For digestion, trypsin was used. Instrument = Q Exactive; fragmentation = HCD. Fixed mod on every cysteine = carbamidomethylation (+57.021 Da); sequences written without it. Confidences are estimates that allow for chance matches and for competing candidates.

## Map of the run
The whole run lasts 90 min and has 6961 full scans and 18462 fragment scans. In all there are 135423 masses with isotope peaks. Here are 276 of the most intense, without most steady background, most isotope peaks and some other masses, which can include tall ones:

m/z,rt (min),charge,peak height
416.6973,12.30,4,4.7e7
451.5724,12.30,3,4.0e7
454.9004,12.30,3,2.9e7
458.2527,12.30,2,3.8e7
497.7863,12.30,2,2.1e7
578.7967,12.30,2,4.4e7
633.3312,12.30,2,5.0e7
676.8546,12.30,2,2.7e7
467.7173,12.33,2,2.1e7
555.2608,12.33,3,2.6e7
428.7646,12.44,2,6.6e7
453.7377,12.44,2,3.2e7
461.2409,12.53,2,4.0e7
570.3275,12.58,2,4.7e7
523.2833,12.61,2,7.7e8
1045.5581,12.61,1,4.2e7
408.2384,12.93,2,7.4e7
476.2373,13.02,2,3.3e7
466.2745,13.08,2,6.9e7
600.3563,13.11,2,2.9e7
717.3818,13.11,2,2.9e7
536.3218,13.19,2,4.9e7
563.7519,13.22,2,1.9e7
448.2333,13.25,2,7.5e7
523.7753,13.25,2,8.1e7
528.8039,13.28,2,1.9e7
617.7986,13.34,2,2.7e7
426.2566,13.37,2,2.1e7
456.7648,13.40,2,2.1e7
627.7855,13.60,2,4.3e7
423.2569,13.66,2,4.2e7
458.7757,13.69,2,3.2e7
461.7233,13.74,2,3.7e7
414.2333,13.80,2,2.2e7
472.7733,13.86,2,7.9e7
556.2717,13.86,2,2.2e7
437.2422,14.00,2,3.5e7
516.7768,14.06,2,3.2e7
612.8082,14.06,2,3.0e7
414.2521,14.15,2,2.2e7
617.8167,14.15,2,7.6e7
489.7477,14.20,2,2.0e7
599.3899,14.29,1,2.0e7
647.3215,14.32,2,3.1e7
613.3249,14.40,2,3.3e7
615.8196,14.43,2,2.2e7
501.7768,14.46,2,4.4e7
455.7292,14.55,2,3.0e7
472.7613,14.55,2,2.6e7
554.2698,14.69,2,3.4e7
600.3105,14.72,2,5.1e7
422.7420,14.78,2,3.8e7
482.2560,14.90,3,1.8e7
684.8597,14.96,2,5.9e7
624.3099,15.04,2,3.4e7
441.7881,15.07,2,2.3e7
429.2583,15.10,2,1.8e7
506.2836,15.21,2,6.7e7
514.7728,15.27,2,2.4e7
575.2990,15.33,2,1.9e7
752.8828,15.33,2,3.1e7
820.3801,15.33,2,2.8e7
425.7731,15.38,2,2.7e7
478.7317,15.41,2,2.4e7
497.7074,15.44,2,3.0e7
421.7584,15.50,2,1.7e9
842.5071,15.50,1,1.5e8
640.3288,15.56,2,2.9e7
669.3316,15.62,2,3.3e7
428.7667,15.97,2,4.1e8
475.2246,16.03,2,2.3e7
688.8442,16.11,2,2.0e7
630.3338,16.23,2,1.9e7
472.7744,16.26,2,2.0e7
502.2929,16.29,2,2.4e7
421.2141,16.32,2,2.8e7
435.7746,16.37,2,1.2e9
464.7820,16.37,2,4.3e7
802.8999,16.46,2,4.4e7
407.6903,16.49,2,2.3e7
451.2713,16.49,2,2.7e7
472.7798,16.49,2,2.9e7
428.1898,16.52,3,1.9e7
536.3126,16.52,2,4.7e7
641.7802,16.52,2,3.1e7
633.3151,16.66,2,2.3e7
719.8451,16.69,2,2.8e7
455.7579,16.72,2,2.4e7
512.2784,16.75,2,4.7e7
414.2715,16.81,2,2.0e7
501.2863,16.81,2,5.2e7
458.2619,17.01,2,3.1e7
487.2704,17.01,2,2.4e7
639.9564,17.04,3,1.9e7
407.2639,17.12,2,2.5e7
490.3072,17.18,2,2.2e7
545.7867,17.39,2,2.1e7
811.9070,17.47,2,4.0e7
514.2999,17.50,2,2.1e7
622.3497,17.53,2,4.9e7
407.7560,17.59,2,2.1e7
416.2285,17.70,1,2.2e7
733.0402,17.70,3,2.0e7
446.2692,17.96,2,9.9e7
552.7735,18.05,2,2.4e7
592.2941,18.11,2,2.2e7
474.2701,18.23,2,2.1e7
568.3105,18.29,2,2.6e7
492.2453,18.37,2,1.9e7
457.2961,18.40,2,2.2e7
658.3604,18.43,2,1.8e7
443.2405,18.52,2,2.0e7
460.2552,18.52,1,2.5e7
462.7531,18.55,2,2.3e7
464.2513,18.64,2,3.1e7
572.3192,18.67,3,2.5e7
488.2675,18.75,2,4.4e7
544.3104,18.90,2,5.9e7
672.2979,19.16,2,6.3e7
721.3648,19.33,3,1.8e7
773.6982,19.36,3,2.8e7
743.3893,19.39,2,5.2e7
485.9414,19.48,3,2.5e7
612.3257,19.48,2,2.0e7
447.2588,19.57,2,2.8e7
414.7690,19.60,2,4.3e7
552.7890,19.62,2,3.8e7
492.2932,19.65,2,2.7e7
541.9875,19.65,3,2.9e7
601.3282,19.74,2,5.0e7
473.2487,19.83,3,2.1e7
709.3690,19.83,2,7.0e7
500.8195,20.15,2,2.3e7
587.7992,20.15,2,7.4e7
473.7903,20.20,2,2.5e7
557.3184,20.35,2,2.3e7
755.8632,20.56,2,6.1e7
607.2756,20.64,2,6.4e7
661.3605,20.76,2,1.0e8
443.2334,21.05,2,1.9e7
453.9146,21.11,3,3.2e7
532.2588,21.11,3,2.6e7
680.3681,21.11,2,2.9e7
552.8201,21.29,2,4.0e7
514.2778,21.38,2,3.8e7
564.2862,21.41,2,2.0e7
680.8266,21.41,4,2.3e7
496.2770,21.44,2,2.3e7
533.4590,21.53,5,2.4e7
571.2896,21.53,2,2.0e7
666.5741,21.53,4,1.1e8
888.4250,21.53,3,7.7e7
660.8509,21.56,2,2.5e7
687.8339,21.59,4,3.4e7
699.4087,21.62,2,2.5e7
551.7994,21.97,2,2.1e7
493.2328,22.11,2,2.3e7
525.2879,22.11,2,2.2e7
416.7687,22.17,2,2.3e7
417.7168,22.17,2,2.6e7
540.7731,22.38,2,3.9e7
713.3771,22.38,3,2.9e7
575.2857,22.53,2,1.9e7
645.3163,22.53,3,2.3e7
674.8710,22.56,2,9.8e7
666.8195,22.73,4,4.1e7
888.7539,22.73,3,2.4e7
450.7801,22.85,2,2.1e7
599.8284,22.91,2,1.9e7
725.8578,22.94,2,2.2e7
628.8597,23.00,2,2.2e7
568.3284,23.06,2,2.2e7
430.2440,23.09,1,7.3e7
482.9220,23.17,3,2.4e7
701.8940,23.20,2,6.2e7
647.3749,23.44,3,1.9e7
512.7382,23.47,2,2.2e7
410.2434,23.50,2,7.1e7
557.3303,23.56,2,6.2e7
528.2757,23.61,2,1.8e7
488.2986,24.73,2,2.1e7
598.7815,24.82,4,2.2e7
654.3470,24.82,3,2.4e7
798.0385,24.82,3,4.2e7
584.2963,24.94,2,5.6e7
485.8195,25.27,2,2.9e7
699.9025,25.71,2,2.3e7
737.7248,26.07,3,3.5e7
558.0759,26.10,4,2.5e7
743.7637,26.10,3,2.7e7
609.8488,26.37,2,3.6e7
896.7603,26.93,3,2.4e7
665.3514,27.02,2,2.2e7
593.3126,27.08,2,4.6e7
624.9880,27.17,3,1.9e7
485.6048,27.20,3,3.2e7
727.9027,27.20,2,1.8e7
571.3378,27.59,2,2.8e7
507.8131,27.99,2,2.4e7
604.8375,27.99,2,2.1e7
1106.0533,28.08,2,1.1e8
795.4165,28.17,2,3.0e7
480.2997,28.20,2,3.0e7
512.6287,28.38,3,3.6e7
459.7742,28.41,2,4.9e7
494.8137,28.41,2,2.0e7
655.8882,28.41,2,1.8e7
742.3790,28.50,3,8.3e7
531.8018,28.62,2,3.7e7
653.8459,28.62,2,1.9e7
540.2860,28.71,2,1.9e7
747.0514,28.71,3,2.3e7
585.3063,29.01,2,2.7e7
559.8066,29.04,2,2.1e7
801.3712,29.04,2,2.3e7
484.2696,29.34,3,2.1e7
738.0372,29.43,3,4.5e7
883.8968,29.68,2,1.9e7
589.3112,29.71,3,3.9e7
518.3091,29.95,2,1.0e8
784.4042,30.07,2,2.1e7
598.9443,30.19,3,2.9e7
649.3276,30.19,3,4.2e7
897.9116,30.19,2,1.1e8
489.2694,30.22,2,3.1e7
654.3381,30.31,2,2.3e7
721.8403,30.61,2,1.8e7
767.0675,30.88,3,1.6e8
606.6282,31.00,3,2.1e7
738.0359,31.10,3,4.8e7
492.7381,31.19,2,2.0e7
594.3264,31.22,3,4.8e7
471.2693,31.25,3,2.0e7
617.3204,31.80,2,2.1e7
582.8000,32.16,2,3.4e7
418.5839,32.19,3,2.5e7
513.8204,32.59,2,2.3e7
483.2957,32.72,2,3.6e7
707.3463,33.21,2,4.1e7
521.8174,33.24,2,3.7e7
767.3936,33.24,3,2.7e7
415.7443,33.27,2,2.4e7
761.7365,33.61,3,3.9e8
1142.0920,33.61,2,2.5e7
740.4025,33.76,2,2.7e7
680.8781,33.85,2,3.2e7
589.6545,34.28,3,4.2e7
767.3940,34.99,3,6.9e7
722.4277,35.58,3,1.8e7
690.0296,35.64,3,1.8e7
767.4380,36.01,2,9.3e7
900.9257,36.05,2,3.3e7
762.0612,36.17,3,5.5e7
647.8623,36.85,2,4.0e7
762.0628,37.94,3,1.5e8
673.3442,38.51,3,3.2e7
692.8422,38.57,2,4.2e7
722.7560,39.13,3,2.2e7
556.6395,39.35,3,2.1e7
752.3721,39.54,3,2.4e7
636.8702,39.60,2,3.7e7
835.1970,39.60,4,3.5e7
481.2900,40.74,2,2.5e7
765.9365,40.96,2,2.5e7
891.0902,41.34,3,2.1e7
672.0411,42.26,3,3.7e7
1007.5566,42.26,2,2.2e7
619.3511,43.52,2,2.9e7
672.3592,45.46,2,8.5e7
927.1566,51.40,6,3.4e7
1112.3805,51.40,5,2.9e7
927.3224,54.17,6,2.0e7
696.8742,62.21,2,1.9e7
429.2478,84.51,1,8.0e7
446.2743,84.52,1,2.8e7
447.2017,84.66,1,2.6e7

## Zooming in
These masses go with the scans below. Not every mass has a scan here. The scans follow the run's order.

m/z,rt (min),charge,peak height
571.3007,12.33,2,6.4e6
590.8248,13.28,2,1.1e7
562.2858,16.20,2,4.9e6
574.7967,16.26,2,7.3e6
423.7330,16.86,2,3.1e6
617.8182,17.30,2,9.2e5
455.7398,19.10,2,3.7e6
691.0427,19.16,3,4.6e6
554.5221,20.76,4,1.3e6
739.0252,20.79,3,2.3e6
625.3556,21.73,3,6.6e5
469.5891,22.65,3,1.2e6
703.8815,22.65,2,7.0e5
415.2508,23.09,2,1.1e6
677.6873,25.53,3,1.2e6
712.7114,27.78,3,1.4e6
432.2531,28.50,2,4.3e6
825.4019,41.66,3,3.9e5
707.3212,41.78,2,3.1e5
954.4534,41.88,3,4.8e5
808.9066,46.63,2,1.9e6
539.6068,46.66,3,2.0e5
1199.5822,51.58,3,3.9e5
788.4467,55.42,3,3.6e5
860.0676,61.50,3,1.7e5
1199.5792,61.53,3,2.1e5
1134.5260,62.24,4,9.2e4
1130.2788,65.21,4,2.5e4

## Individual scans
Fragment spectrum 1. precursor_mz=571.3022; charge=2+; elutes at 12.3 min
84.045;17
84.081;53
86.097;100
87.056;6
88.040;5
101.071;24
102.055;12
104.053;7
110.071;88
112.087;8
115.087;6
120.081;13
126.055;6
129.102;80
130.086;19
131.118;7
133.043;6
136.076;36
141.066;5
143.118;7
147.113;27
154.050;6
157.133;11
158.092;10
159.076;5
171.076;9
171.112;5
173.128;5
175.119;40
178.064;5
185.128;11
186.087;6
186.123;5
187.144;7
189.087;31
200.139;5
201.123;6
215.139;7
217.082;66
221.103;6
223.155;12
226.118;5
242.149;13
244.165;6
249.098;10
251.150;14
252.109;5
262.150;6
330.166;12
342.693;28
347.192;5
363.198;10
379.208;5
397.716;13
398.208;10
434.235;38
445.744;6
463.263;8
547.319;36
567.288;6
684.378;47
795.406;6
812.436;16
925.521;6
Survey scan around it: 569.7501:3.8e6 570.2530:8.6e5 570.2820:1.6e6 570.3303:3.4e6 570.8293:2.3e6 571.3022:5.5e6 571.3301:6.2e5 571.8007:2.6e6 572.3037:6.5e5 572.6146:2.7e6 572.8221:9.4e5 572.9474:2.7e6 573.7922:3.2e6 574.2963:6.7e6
Peak labels:
  84.045 imm(E-18)
  86.097 imm(L/I)
  101.071 imm(Q)
  102.055 imm(E)
  110.071 imm(H)
  112.087 imm(R-17)
  157.133 int. LA-28
  158.092 y1-17
  175.119 y1
  185.128 int. LA
  189.087 a2
  217.082 b2
  223.155 int. HL-28
  242.149 int. LQ
  251.150 int. HL
  262.150 y2
  330.166 b3
  342.693 y6(2+)
  363.198 y3
  379.208 int. LQH
  397.716 y7-18(2+)
  398.208 y7-17(2+)
  434.235 y4
  463.263 y8(2+)
  547.319 y5
  684.378 y6
  795.406 y7-17
  812.436 y7
  925.521 y8
Best hit: SELQHLATSR - confident, 99%

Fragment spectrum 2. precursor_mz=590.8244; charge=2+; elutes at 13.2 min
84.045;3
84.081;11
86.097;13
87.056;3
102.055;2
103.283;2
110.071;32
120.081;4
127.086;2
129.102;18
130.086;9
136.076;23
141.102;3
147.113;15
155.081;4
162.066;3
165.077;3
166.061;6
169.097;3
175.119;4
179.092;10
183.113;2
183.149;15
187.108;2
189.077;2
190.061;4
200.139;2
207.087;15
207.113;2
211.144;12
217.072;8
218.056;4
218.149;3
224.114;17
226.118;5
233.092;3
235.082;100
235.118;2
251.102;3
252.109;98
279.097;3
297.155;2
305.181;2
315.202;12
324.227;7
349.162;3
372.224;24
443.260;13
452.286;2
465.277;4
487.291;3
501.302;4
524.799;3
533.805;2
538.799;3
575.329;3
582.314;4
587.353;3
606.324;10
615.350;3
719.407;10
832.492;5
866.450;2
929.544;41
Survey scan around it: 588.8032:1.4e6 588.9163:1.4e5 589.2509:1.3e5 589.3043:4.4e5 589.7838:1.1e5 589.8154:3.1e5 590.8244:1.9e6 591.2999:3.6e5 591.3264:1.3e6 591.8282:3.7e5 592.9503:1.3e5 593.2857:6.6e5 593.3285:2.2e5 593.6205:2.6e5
Peak labels:
  84.081 imm(K-17)
  86.097 imm(L/I)
  87.056 a1
  110.071 imm(H)
  127.086 int. GP-28
  129.102 y1-18
  130.086 y1-17
  136.076 imm(Y)
  141.102 int. PA-28
  147.113 y1
  155.081 int. GP
  169.097 int. PA
  183.149 int. PI-28
  200.139 y2-18
  211.144 int. PI
  218.149 y2
  224.114 a2
  226.118 int. AGP
  235.082 b2-17
  235.118 int. HP
  252.109 b2
  297.155 int. AGPA
  315.202 y3
  324.227 int. PIL
  349.162 b3
  372.224 y4
  443.260 y5
  465.277 y9(2+)
  487.291 int. PILY
  533.805 y10(2+)
  575.329 b5
  582.314 parent-17(2+)
  606.324 y6
  615.350 int. PILYAG
  719.407 y7
  832.492 y8
  866.450 b8
  929.544 y9
Best hit: NHPILYAGPAK - probable, 90%

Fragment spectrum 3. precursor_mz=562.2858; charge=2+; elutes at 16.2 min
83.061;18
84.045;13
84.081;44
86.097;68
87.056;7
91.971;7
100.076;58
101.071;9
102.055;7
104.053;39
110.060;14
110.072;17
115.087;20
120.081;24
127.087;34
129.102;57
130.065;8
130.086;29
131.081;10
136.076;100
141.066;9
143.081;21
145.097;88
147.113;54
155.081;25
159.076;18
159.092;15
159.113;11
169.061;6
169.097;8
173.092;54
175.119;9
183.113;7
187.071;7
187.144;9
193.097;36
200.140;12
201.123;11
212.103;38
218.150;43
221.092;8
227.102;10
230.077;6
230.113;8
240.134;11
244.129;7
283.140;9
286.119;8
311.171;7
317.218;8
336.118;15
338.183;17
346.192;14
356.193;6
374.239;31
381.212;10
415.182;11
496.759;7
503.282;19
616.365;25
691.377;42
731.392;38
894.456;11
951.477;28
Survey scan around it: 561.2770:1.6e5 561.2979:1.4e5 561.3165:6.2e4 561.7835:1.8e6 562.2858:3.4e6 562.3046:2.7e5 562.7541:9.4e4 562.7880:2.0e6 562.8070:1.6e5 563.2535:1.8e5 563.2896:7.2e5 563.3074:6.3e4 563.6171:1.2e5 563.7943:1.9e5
Peak labels:
  84.081 imm(K-17)
  104.053 imm(M)
  115.087 a2
  120.081 imm(F)
  129.102 y1-18
  130.086 y1-17
  143.081 b2
  147.113 y1
  244.129 b3
  283.140 b4-18
  346.192 y7(2+)
  381.212 y3
  691.377 y7
Best hit: AATGMPAAASFK as its M+1 isotope - likely, 70%

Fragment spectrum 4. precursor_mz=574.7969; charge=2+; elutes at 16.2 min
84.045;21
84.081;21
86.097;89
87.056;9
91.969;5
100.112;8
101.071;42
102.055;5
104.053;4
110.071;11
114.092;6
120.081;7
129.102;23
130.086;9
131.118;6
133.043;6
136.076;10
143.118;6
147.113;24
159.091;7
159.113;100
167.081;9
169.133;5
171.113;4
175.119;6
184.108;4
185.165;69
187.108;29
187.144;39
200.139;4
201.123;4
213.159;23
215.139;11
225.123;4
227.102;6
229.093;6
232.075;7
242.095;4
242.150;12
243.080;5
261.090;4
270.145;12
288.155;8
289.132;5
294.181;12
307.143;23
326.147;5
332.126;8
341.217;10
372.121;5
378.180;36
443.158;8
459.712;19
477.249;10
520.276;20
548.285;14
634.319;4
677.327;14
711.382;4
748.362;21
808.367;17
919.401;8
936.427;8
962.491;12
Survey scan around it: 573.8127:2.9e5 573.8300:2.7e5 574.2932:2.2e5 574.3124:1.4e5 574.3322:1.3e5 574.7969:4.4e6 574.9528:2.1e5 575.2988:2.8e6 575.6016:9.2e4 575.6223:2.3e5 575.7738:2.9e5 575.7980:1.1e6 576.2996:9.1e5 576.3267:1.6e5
Peak labels:
  84.045 imm(E-18)
  84.081 imm(K-17)
  86.097 imm(L/I)
  101.071 imm(Q)
  102.055 imm(E)
  104.053 imm(M)
  129.102 y1-18
  130.086 y1-17
  133.043 imm(C(cam))
  147.113 y1
  185.165 a2
  213.159 b2
  242.150 int. AVA
  289.132 y2-18
  307.143 y2
  332.126 int. MEA
  341.217 b3
  378.180 y3
  459.712 y8-18(2+)
  477.249 y4
  548.285 y5
  677.327 y6
  808.367 y7
  919.401 y8-17
  936.427 y8
Best hit: VLQMEAVACK - confident, 99%

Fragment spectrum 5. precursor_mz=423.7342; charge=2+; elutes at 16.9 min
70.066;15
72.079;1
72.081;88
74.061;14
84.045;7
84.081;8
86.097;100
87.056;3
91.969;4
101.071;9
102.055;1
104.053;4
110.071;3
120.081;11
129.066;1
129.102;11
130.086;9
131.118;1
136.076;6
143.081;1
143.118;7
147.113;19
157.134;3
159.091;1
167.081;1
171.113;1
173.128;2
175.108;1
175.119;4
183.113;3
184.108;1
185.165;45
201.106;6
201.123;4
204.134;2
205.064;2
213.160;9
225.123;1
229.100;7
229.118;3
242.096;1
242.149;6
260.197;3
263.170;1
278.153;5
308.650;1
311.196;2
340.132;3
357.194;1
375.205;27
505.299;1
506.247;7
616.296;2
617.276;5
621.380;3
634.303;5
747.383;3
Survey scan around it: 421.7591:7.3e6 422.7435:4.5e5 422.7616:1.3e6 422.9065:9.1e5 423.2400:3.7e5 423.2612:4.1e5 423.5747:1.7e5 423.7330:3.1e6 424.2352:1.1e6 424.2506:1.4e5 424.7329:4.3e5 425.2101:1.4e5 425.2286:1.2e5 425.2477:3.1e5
Peak labels:
  70.066 imm(P)
  72.081 imm(V)
  84.081 imm(K-17)
  86.097 imm(L/I)
  104.053 imm(M)
  129.102 y1-18
  130.086 y1-17
  147.113 y1
  185.165 a2
  201.106 int. PM-28
  213.160 b2
  229.100 int. PM
  278.153 y2
  357.194 y3-18
  375.205 y3
  617.276 y5-17
  634.303 y5
  747.383 y6
Best hit: VLVCPMK - likely, 75%

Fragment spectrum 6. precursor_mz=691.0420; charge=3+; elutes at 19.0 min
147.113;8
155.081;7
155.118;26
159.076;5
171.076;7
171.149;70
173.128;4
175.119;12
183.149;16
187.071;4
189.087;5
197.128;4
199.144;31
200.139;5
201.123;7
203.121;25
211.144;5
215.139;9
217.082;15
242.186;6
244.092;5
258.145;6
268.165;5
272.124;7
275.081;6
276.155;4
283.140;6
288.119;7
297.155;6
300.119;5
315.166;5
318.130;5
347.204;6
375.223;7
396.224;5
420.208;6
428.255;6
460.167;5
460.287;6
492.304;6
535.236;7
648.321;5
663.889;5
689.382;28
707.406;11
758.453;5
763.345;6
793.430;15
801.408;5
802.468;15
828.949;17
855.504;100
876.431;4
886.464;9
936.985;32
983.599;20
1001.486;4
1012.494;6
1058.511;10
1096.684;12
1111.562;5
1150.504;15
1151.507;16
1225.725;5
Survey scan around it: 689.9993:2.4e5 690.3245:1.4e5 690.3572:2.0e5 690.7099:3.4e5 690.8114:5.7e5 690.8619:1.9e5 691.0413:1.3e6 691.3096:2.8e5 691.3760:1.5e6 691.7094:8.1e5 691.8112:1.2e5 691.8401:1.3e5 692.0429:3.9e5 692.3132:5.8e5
Peak labels:
  155.081 int. PG
  159.076 int. N[Deamidated]A-28
  171.076 int. ST-18
  171.149 a2
  173.128 int. VT-28
  175.119 y1
  187.071 int. N[Deamidated]A
  189.087 int. ST
  197.128 int. IT-18
  199.144 b2
  201.123 int. VT
  215.139 int. IT
  217.082 int. TN[Deamidated]
  242.186 int. LK
  244.092 int. N[Deamidated]AG
  283.140 int. PGQ
  288.119 int. TN[Deamidated]A
  300.119 int. STE-18
  318.130 int. STE
  347.204 y3
  396.224 int. PGQI
  428.255 y8(2+)
  460.287 y4
  492.304 y9(2+)
  648.321 b13-18(2+)
  663.889 y12(2+)
  707.406 y13(2+)
  758.453 y7
  793.430 y15(2+)
  828.949 y16(2+)
  855.504 y8
  886.464 y17(2+)
  936.985 y18(2+)
  983.599 y9
  1096.684 y10
  1225.725 y11
Best hit: VVTN[Deamidated]AGDSTELKPGQIITAR - confident, 98%

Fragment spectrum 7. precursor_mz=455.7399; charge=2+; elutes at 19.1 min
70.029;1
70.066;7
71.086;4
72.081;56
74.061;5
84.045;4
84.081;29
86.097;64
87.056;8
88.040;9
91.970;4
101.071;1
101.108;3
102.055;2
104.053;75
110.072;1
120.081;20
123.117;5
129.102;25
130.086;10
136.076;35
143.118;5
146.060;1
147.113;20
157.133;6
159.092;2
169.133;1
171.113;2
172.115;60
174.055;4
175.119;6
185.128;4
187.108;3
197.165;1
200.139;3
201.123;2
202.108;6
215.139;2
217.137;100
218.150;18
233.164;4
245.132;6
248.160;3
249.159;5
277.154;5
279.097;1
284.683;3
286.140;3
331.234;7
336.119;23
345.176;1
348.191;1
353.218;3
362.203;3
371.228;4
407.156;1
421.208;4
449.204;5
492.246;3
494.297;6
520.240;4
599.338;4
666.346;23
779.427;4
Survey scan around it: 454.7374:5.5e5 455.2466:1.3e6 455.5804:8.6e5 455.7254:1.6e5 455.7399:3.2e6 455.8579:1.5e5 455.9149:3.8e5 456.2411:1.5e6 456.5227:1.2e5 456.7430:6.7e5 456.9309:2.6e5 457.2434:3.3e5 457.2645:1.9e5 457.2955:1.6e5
Peak labels:
  84.081 imm(K-17)
  86.097 imm(L/I)
  88.040 imm(D)
  101.108 imm(K)
  104.053 imm(M)
  129.102 y1-18
  130.086 y1-17
  136.076 imm(Y)
  143.118 int. IG-28
  147.113 y1
  157.133 int. LA-28
  171.113 int. IG
  185.128 int. LA
  200.139 y2-18
  201.123 y2-17
  217.137 a2
  218.150 y2
  245.132 b2
  249.159 int. YL-28
  277.154 int. YL
  279.097 int. DY
  286.140 int. IGD
  331.234 y3
  336.119 int. GDY
  348.191 int. YLA
  449.204 int. IGDY
  494.297 y4
  666.346 y6
  779.427 y7
Best hit: MIGDYLAK - confident, 99%

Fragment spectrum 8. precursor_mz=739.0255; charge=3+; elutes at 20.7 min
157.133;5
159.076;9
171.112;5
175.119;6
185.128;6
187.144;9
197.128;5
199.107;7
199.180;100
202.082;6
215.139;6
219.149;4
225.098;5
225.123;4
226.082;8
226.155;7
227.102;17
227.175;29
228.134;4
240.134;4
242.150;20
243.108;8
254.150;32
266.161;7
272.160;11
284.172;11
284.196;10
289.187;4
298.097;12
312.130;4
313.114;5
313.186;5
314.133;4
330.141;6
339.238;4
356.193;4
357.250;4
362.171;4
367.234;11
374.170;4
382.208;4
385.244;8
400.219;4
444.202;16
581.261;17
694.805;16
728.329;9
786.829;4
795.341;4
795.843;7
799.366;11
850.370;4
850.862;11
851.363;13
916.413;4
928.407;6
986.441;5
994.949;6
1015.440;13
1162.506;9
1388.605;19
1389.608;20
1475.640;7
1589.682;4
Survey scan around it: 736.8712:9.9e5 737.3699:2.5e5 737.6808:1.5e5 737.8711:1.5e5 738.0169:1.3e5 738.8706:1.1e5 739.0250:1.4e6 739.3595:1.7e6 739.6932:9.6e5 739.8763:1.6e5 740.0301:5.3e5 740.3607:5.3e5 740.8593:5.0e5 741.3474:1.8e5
Peak labels:
  159.076 int. GT
  171.112 int. IG
  187.144 int. TL-28
  197.128 int. TL-18
  199.107 int. PE-28
  199.180 a2
  202.082 int. NS
  215.139 int. TL
  227.102 int. PE
  227.175 b2
  242.150 int. LQ
  243.108 int. QN
  254.150 int. IGT-18
  266.161 y2-18
  272.160 int. IGT
  284.172 y2
  284.196 b3
  298.097 int. HC
  312.130 int. QNS-18
  314.133 int. SPE
  330.141 int. QNS
  356.193 int. LQN
  357.250 a4
  367.234 b4-18
  374.170 int. PEF
  385.244 b4
  400.219 int. GTLQ
  444.202 y3
  581.261 y4
  694.805 y11(2+)
  728.329 y5
  786.829 y13-17(2+)
  795.341 y13(2+)
  795.843 y13(2+) isotope
  799.366 y6
  850.370 y14-18(2+)
  850.862 y14-17(2+)
  851.363 y14-17(2+) isotope
  928.407 y7
  986.441 y17-17(2+)
  994.949 y17(2+)
  1015.440 y8
  1162.506 y9
  1388.605 y11
  1389.608 y11 isotope
  1475.640 y12
  1589.682 y13
Best hit: IIGTLQNSPEFSEAFHCHK - confident, 99%

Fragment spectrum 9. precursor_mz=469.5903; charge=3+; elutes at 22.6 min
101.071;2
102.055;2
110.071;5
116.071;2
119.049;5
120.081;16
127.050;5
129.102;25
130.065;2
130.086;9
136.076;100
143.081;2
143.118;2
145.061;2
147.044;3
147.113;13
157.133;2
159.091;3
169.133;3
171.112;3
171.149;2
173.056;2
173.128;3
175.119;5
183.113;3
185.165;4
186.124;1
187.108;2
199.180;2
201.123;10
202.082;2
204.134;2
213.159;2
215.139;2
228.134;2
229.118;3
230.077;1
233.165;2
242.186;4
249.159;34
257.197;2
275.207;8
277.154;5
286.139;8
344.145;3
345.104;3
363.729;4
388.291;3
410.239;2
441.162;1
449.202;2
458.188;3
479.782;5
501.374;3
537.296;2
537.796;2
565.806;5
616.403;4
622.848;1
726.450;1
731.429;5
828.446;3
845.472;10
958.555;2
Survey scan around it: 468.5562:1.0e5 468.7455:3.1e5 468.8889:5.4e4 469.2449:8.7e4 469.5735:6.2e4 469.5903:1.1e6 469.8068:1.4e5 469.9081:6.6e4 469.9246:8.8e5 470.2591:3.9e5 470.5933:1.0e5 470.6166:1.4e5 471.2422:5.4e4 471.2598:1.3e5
Peak labels:
  129.102 y1-18
  130.086 y1-17
  136.076 imm(Y)
  143.118 int. LG-28
  145.061 int. GD-28
  147.113 y1
  171.112 int. LG
  173.056 int. GD
  201.123 int. DL-28
  202.082 int. ND-28
  228.134 int. LN
  229.118 int. DL
  230.077 int. ND
  242.186 int. LK
  249.159 a2
  257.197 y2-18
  275.207 y2
  277.154 b2
  286.139 int. LGD
  344.145 int. DDL
  345.104 int. NDD
  388.291 y3
  449.202 b4
  458.188 int. DLND
  479.782 y8(2+)
  501.374 y4
  537.296 y9(2+)
  537.796 y9(2+) isotope
  565.806 y10(2+)
  616.403 y5
  731.429 y6
  828.446 y7-17
  845.472 y7
  958.555 y8
Best hit: YLGDLNDDLLKK - confident, 99%

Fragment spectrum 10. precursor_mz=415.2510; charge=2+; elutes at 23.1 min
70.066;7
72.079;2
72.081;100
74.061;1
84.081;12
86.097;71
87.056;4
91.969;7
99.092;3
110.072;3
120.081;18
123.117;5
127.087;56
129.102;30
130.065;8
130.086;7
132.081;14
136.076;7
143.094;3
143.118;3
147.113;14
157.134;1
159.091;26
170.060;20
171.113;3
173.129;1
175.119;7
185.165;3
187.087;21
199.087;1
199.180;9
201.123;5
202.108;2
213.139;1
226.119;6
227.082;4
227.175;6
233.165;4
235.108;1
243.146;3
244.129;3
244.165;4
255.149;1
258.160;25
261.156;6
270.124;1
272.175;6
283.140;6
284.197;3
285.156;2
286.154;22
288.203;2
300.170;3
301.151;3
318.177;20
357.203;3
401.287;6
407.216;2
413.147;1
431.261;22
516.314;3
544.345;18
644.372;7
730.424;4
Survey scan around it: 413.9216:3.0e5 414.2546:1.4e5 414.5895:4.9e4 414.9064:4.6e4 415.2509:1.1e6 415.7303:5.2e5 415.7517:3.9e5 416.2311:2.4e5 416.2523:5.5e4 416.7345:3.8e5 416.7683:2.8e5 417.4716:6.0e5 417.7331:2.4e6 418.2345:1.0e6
Peak labels:
  72.081 imm(V)
  84.081 imm(K-17)
  86.097 imm(L/I)
  87.056 imm(N)
  129.102 y1-18
  130.086 y1-17
  143.118 int. LG-28
  147.113 y1
  159.091 imm(W)
  171.113 int. LG
  199.180 int. IL-28
  227.175 int. IL
  243.146 y2-18
  244.129 y2-17
  258.160 a2
  261.156 y2
  272.175 int. WI-28
  284.197 int. ILG
  285.156 int. LGN
  286.154 b2
  300.170 int. WI
  301.151 y3-17
  318.177 y3
  357.203 y6-17(2+)
  431.261 y4
  544.345 y5
  730.424 y6
Best hit: VWILGNK - confident, 99%

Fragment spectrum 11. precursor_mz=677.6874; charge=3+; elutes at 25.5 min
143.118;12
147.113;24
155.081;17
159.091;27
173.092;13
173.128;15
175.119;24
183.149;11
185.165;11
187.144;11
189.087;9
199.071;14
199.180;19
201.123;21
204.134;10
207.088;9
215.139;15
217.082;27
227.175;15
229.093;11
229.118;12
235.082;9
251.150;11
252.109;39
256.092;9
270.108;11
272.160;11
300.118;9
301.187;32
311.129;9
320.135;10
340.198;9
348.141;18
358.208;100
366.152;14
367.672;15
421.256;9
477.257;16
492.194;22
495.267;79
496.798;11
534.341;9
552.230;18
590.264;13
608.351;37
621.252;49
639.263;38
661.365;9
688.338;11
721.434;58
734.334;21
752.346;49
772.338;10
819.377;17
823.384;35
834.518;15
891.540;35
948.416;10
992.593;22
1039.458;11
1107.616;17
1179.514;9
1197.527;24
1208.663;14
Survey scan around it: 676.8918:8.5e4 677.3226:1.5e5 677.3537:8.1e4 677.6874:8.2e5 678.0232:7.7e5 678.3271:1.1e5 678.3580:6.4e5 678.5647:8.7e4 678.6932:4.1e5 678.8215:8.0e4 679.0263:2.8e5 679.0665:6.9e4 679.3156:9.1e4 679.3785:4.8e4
Peak labels:
  147.113 y1
  155.081 int. GP
  159.091 imm(W)
  173.092 int. AT
  173.128 int. SL-28
  189.087 int. TD-28
  199.071 int. TD-18
  199.180 int. IL-28
  201.123 int. SL
  204.134 y2
  217.082 int. TD
  227.175 int. IL
  229.093 int. NN
  235.082 b2-17
  251.150 int. LH
  252.109 b2
  272.160 int. SLA
  301.187 y3
  311.129 b5-18(2+)
  320.135 b5(2+)
  340.198 y4-18
  348.141 b3-18
  358.208 y4
  366.152 b3
  367.672 b6-18(2+)
  421.256 int. LLHG
  495.267 y5
  496.798 y10(2+)
  552.230 b4
  590.264 b11-18(2+)
  608.351 y6
  621.252 b5-18
  639.263 b5
  721.434 y7
  734.334 b6-18
  752.346 b6
  823.384 b7
  834.518 y8
  891.540 y9
  992.593 y10
  1039.458 b9
  1107.616 y11
  1179.514 b11-18
  1197.527 b11
  1208.663 y12
Best hit: HNNWSLATDTGILLHGPGK - confident, 99%

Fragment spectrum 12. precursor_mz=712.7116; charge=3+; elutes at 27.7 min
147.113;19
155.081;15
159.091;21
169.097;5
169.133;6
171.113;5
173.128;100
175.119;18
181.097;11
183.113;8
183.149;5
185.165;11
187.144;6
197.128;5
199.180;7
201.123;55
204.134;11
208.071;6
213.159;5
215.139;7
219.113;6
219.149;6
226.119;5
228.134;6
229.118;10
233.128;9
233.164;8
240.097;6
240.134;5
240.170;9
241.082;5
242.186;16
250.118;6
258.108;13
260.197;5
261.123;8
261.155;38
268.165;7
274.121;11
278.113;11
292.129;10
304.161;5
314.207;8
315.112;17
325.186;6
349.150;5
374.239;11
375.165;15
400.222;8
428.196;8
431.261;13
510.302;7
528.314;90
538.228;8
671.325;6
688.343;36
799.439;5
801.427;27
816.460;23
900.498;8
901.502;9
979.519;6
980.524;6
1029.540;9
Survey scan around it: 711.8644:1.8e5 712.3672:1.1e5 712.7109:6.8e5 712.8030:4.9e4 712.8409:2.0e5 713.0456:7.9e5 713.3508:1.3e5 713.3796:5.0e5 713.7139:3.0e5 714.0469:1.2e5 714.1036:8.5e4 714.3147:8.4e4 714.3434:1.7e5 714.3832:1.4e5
Peak labels:
  147.113 y1
  155.081 int. PG
  171.113 int. GI
  173.128 a2
  183.113 b2-18
  185.165 int. VI-28
  201.123 b2
  204.134 y2
  213.159 int. VI
  228.134 int. GIG
  229.118 int. EV
  233.128 int. PY-28
  240.097 int. QE-18
  242.186 int. LK
  250.118 int. YN-28
  258.108 int. QE
  261.123 int. PY
  261.155 y3
  268.165 int. PGI
  274.121 int. IC
  278.113 int. YN
  292.129 int. YQ
  314.207 b3
  315.112 int. CPG
  325.186 int. PGIG
  374.239 y4
  375.165 int. PYN
  400.222 b7-17(2+)
  428.196 int. ICPG
  431.261 y5
  528.314 y6
  538.228 int. PYNY
  688.343 y7
  799.439 b7-17
  801.427 y8
  816.460 b7
  900.498 y9
  901.502 y9 isotope
  979.519 b8
  980.524 b8 isotope
  1029.540 y10
Best hit: SLLKPYNYQEVICPGIGGK - confident, 99%

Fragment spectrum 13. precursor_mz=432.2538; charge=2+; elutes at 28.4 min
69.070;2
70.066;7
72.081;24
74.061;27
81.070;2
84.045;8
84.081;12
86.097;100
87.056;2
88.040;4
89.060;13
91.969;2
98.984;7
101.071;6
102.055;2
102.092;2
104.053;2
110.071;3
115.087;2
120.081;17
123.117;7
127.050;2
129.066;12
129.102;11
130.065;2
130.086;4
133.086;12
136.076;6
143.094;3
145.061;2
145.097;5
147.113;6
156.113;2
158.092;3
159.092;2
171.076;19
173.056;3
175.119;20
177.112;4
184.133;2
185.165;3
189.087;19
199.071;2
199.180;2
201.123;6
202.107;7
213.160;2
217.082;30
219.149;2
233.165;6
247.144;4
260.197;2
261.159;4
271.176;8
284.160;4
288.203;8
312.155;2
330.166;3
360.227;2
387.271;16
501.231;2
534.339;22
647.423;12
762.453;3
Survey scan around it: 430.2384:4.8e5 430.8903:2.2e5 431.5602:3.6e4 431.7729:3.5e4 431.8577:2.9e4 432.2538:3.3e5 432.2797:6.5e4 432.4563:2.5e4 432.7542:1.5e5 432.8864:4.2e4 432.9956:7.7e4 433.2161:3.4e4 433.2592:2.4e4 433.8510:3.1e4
Peak labels:
  72.081 imm(V)
  74.061 a1
  86.097 imm(L/I)
  88.040 imm(D)
  120.081 imm(F)
  158.092 y1-17
  175.119 y1
  185.165 int. VL-28
  189.087 a2
  199.071 b2-18
  213.160 int. VL
  217.082 b2
  219.149 int. FV-28
  233.165 int. LF-28
  247.144 int. FV
  261.159 int. LF
  271.176 y2-17
  288.203 y2
  312.155 b3-18
  330.166 b3
  360.227 int. LFV
  387.271 y3
  534.339 y4
  647.423 y5
  762.453 y6
Best hit: TDLFVLR - confident, 99%

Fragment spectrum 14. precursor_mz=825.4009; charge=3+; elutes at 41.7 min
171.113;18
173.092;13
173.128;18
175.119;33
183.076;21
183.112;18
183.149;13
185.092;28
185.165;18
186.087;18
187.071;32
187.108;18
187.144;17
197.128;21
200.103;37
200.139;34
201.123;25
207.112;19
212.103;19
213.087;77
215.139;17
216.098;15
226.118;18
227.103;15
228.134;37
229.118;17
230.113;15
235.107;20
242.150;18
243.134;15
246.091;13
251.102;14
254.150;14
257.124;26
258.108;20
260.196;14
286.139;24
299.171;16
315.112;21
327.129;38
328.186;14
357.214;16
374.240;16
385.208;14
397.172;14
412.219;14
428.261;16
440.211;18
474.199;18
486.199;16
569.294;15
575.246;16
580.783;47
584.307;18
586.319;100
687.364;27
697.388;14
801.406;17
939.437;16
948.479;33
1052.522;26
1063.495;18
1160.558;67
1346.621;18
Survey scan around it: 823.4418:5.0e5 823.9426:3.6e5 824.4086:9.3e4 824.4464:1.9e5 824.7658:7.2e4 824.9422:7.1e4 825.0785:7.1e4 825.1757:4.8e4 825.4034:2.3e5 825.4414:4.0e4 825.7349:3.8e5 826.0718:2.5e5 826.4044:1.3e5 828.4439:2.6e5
Peak labels:
  183.076 b2-17
  200.103 b2
  257.124 b3
  260.196 y2
  286.139 int. GID
  299.171 int. QGI
  327.129 int. PDN
  328.186 int. IDV
  357.214 y3-17
  374.240 y3
  385.208 int. GIDV
  440.211 int. PDNI
  474.199 int. PDFN
  569.294 y5-17
  575.246 int. PDFNT
  580.783 y10(2+)
  584.307 b6
  586.319 y5
  687.364 y6
  697.388 b7
  801.406 y7
  948.479 y8
  1160.558 y10
  1346.621 y12
Best hit: AQGIDVINMSVGEPDFNTPDNIK - confident, 99%

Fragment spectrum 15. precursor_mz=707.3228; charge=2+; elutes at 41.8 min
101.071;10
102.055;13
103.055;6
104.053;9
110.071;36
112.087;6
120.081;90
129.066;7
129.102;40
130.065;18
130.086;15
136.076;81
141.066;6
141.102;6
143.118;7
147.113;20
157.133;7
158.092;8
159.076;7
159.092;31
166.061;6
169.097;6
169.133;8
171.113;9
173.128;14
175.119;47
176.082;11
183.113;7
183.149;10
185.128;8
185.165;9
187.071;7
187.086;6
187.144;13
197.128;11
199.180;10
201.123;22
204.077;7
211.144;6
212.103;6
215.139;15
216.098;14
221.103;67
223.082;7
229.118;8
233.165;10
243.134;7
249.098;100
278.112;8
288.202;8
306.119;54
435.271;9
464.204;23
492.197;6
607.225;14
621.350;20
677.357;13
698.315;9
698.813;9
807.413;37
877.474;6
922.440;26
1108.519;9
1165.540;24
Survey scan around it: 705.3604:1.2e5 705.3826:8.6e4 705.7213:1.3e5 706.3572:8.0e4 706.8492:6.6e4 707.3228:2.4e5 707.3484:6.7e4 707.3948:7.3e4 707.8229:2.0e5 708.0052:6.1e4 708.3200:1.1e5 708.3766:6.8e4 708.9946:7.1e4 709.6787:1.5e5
Peak labels:
  101.071 imm(Q)
  102.055 imm(E)
  110.071 imm(H)
  112.087 imm(R-17)
  120.081 imm(F)
  158.092 y1-17
  159.076 int. GE-28
  159.092 imm(W)
  175.119 y1
  187.071 int. GE
  221.103 a2
  249.098 b2
  288.202 y2
  306.119 b3
  435.271 y3
  464.204 a4
  492.197 b4
  607.225 b5
  621.350 y4
  698.315 parent-18(2+)
  698.813 parent-18(2+) isotope
  807.413 y6
  922.440 y7
  1108.519 y8
  1165.540 y9
Best hit: [Gln->pyro-Glu]-QHGWDGEWFLR - confident, 99%

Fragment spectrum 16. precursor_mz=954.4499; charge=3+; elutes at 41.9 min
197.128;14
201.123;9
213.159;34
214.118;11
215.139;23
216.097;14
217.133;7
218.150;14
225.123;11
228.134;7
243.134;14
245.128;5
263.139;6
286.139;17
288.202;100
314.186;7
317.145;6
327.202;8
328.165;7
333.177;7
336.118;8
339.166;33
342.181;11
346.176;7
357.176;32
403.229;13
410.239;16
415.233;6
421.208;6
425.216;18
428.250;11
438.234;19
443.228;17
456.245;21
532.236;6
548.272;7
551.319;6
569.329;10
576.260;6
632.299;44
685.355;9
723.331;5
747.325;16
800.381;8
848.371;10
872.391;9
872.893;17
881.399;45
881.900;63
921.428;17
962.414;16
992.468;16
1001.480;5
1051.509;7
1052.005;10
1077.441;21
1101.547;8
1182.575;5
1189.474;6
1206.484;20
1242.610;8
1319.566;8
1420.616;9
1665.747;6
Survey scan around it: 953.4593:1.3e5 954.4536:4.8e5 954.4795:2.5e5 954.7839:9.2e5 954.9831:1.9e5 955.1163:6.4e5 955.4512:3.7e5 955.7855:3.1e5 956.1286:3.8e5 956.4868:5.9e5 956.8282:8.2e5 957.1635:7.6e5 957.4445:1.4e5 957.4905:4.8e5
Peak labels:
  201.123 int. LS
  213.159 int. VL
  214.118 int. NV
  215.139 a2
  216.097 int. SQ
  217.133 int. PF-28
  225.123 b2-18
  228.134 int. LN
  243.134 b2
  245.128 int. PF
  288.202 y2
  317.145 int. SQT
  327.202 int. LNV
  328.165 int. PFT-18
  339.166 b3-18
  342.181 int. PPF
  346.176 int. PFT
  357.176 b3
  403.229 y3
  428.250 a4
  438.234 b4-18
  443.228 int. TPPF
  456.245 b4
  551.319 b5-18
  569.329 b5
  632.299 y6
  685.355 int. PPFTIE
  747.325 y7
  848.371 y8
  872.391 y16-18(2+)
  872.893 y16-17(2+)
  881.399 y16(2+)
  881.900 y16(2+) isotope
  962.414 y9
  1077.441 y10
  1206.484 y11
  1319.566 y12
  1420.616 y13
Best hit: ELNVLSQSQTPPFTIEDNTDGGDDIR - confident, 99%

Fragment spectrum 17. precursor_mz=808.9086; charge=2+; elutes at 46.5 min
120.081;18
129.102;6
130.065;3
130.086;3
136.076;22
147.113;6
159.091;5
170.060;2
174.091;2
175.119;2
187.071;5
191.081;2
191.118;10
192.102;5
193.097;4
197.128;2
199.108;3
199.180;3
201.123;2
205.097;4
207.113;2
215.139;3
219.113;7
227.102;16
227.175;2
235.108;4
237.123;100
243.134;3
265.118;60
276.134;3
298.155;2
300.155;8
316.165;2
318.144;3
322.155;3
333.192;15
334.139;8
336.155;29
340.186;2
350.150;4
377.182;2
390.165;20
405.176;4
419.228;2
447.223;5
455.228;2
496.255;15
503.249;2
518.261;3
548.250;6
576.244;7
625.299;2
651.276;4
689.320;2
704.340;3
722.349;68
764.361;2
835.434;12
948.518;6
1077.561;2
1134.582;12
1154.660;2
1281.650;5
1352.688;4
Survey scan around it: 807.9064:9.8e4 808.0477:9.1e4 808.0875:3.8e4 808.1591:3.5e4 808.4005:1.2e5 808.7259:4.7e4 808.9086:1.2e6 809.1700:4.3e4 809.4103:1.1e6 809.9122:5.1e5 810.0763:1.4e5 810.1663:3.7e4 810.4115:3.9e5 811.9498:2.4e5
Peak labels:
  120.081 imm(F)
  129.102 y1-18
  130.086 y1-17
  136.076 imm(Y)
  147.113 y1
  159.091 imm(W)
  187.071 int. GE
  191.118 int. AF-28
  199.108 int. PE-28
  199.180 int. II-28
  205.097 int. FG
  207.113 int. YA-28
  215.139 int. EI-28
  219.113 int. AF
  227.102 int. PE
  227.175 int. II
  235.108 int. YA
  237.123 a2
  243.134 int. EI
  265.118 b2
  276.134 int. AFG
  300.155 int. GEI
  316.165 y2-17
  318.144 b3-18
  322.155 int. YW-28
  333.192 y2
  334.139 int. FGE
  336.155 b3
  340.186 int. IPE
  350.150 int. YW
  390.165 int. PEY
  405.176 int. AFGE
  447.223 int. FGEI
  496.255 y3
  503.249 int. IPEY
  576.244 int. PEYW
  625.299 y4
  651.276 b6-18
  704.340 y5-18
  722.349 y5
  764.361 b7-18
  835.434 y6
  948.518 y7
  1077.561 y8
  1134.582 y9
  1281.650 y10
  1352.688 y11
Best hit: TYAFGEIIPEYWK - confident, 99%

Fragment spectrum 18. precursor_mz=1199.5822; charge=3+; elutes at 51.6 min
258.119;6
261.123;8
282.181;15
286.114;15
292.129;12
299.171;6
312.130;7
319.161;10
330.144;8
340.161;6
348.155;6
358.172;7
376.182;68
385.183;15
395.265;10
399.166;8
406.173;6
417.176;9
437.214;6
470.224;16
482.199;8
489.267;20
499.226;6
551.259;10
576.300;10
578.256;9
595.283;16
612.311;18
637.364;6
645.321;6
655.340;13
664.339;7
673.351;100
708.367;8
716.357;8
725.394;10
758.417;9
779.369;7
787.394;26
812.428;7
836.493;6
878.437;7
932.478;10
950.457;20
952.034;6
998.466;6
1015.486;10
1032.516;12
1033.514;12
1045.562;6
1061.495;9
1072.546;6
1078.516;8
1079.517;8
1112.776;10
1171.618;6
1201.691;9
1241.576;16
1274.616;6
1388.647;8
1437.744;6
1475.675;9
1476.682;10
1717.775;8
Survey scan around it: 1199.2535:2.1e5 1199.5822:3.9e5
Peak labels: nothing assigned
Best hit: no reliable match

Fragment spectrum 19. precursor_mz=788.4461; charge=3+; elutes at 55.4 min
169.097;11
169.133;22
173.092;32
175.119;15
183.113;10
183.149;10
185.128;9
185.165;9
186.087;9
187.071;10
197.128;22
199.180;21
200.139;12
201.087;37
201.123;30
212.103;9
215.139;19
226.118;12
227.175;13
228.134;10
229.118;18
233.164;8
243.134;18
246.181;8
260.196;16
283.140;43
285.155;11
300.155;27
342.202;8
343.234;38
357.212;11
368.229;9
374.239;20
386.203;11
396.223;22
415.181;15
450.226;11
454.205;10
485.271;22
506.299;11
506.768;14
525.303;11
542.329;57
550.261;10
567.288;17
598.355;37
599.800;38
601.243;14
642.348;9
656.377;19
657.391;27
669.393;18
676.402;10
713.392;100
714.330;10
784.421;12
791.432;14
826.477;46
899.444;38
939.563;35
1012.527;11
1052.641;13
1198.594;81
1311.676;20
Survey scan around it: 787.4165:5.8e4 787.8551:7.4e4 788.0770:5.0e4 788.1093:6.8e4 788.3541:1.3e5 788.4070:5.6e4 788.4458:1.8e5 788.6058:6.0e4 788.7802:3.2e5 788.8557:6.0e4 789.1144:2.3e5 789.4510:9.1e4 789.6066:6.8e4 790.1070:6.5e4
Peak labels:
  169.097 int. PA
  185.128 int. LA
  186.087 int. AN
  187.071 int. AD
  199.180 int. II-28
  200.139 int. NI-28
  201.123 int. DL-28
  212.103 int. NP
  227.175 int. II
  228.134 int. NI
  229.118 int. DL
  260.196 y2
  283.140 int. NPA
  285.155 int. IGN
  300.155 int. LAD
  342.202 int. DII
  357.212 y3-17
  374.239 y3
  386.203 b4
  396.223 int. PANI
  415.181 int. LADD
  450.226 b9(2+)
  485.271 b5
  506.768 b10(2+)
  525.303 y5-17
  542.329 y5
  598.355 b6
  599.800 b12(2+)
  656.377 y6
  669.393 b7
  676.402 y13(2+)
  713.392 y7
  784.421 b8
  826.477 y8
  899.444 b9
  939.563 y9
  1012.527 b10
  1052.641 y10
  1198.594 b12
  1311.676 b13
Best hit: AADKVLADDLADIILIGNPANIK - possible, 50%; AADKVLADDIADIILIGNPANIK - possible, 50%

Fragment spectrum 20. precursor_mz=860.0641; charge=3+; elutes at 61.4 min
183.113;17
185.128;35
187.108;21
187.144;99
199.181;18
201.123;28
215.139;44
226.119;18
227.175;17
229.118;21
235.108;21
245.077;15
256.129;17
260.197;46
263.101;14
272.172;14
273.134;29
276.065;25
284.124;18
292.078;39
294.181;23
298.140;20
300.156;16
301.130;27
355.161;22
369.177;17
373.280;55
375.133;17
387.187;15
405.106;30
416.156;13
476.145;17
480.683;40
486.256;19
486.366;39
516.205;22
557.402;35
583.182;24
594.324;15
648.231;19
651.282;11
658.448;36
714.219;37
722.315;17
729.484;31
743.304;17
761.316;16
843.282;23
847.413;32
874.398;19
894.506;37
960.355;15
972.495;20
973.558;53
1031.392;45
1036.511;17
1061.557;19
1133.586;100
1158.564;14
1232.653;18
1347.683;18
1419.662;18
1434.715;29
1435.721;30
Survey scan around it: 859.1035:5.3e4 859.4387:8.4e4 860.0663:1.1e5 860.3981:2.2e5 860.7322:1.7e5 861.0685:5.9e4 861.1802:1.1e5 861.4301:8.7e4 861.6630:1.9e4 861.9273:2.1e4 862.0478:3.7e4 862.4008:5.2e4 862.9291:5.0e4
Peak labels:
  183.113 int. LS-18
  185.128 int. AL
  187.144 y3(2+)
  199.181 int. LL-28
  201.123 int. LS
  227.175 int. LL
  235.108 int. DF-28
  245.077 int. DE
  260.197 y2
  263.101 int. DF
  276.065 int. CD
  292.078 b2
  373.280 y3
  375.133 int. DVC
  387.187 int. ALSD
  405.106 int. CDE
  476.145 int. CDEA
  486.366 y4
  557.402 y5
  658.448 y6
  714.219 b6
  729.484 y7
  843.282 b7-18
  960.355 b8
  973.558 y9
  1031.392 b9
  1133.586 y10
  1232.653 y11
  1347.683 y12
  1434.715 y13
  1435.721 y13 isotope
Best hit: MCSYGDFVALSDVCDEATALLIK - probable, 90%

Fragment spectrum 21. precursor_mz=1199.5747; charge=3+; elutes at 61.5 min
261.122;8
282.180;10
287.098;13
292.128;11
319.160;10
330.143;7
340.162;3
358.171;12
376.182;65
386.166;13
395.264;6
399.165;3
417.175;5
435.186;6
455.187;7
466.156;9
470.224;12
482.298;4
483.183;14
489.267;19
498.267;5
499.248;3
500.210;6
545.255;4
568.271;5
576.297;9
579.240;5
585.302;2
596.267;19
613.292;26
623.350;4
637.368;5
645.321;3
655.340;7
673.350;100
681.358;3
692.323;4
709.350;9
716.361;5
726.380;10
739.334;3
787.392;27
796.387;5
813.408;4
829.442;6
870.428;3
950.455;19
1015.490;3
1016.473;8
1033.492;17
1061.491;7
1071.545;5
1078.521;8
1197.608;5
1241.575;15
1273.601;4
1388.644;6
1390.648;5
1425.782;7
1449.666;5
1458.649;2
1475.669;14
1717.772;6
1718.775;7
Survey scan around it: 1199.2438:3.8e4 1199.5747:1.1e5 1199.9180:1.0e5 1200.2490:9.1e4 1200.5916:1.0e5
Peak labels: nothing assigned
Best hit: none found

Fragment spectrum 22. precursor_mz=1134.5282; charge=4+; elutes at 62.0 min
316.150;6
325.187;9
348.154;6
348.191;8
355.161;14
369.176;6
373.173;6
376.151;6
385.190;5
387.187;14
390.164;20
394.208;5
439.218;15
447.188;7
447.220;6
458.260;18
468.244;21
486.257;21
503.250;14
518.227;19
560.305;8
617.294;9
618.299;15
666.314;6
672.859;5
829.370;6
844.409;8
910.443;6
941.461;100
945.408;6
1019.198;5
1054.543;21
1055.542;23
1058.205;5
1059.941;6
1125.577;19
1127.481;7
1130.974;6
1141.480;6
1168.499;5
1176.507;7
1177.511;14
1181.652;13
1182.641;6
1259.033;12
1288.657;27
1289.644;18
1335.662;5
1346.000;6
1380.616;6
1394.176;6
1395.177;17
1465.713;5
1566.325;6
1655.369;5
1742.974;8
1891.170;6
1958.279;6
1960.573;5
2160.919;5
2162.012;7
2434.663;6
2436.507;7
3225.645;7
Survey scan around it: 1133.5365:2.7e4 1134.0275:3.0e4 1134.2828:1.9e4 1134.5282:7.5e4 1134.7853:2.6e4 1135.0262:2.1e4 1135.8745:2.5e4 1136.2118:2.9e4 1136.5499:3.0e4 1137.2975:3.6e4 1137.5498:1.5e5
Peak labels:
  316.150 int. DSL
  325.187 int. PQV
  348.191 int. AYL
  355.161 b4-18
  373.173 b4
  376.151 int. PDY
  390.164 int. PYE
  439.218 y3
  447.188 int. DSLM
  458.260 a5
  468.244 b5-18
  486.257 b5
  503.250 int. IPYE
  617.294 b6
  618.299 b6 isotope
  666.314 int. PYELY
  844.409 y6
  941.461 y7
  1054.543 y8
  1055.542 y8 isotope
  1125.577 y9
  1288.657 y10
Best hit: AVDSLMPGTPQVCVFDNAFHSTM[Oxidation]PDYAYLYAIPYELYEK as its M+3 isotope - possible, 40%; AVDSLMPGTPQVCVFDN[Deamidated]AFHSTM[Oxidation]PDYAYLYAIPYELYEK as its M+2 isotope - unlikely, 10%

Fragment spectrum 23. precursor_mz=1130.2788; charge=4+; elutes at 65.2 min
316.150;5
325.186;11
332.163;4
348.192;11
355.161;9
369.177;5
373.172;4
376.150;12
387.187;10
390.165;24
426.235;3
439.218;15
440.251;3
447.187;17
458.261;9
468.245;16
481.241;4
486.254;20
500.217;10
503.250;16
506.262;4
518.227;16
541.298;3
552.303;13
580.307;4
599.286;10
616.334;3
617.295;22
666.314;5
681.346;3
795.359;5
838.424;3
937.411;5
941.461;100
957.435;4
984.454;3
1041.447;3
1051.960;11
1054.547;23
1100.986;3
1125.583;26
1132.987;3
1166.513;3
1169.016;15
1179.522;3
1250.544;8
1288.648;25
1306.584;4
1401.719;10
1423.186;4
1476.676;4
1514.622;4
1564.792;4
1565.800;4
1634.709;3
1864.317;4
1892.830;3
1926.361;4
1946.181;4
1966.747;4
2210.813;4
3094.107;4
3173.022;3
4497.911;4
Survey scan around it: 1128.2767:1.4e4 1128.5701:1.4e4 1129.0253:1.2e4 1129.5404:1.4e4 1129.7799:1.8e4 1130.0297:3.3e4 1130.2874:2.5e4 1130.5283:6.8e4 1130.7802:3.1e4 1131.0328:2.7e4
Peak labels:
  316.150 int. DSL
  325.186 int. PQV
  332.163 int. SLM
  348.192 int. AYL
  355.161 b4-18
  373.172 b4
  376.150 int. PDY
  390.165 int. PYE
  426.235 int. TPQV
  439.218 y3
  447.187 int. DSLM
  458.261 a5
  468.245 b5-18
  481.241 int. PGTPQ
  486.254 b5
  503.250 int. IPYE
  552.303 y4
  580.307 int. PGTPQV
  599.286 b6-18
  617.295 b6
  666.314 int. PYELY
  681.346 y5
  795.359 int. PYELYE
  941.461 y7
  1054.547 y8
  1125.583 y9
  1179.522 b22-17(2+)
  1288.648 y10
  1401.719 y11
  1564.792 y12
  1565.800 y12 isotope
Best hit: AVDSLMPGTPQVCVFDNAFHSTMPDYAYLYAIPYELYEK as its M+2 isotope - likely, 75%; AVDSLMPGTPQVCVFDN[Deamidated]AFHSTMPDYAYLYAIPYELYEK as its M+1 isotope - unlikely, 15%

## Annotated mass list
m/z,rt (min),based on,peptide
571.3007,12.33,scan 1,SELQHLATSR
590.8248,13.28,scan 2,NHPILYAGPAK
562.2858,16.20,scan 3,AATGMPAAASFK as its M+1 isotope (uncertain)
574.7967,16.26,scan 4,VLQMEAVACK
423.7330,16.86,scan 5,VLVCPMK (uncertain)
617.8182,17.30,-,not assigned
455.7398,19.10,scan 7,MIGDYLAK
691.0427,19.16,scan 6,VVTN[Deamidated]AGDSTELKPGQIITAR
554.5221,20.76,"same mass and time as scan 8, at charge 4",IIGTLQNSPEFSEAFHCHK
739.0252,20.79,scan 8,IIGTLQNSPEFSEAFHCHK
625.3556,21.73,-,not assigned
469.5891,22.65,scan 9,YLGDLNDDLLKK
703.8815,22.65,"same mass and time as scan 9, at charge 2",YLGDLNDDLLKK
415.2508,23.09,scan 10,VWILGNK
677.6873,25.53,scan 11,HNNWSLATDTGILLHGPGK
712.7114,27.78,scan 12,SLLKPYNYQEVICPGIGGK
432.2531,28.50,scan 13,TDLFVLR
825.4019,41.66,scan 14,AQGIDVINMSVGEPDFNTPDNIK
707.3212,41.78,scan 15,[Gln->pyro-Glu]-QHGWDGEWFLR
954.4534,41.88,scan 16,ELNVLSQSQTPPFTIEDNTDGGDDIR
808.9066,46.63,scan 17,TYAFGEIIPEYWK
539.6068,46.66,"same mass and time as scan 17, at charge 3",TYAFGEIIPEYWK
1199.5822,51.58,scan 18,not assigned
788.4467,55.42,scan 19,AADKVLADDLADIILIGNPANIK (I or L uncertain)
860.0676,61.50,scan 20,MCSYGDFVALSDVCDEATALLIK
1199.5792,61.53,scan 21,not assigned
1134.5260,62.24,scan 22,AVDSLMPGTPQVCVFDNAFHSTM[Oxidation]PDYAYLYAIPYELYEK as its M+3 isotope (only a guess)
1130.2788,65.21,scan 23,AVDSLMPGTPQVCVFDNAFHSTMPDYAYLYAIPYELYEK as its M+2 isotope (uncertain)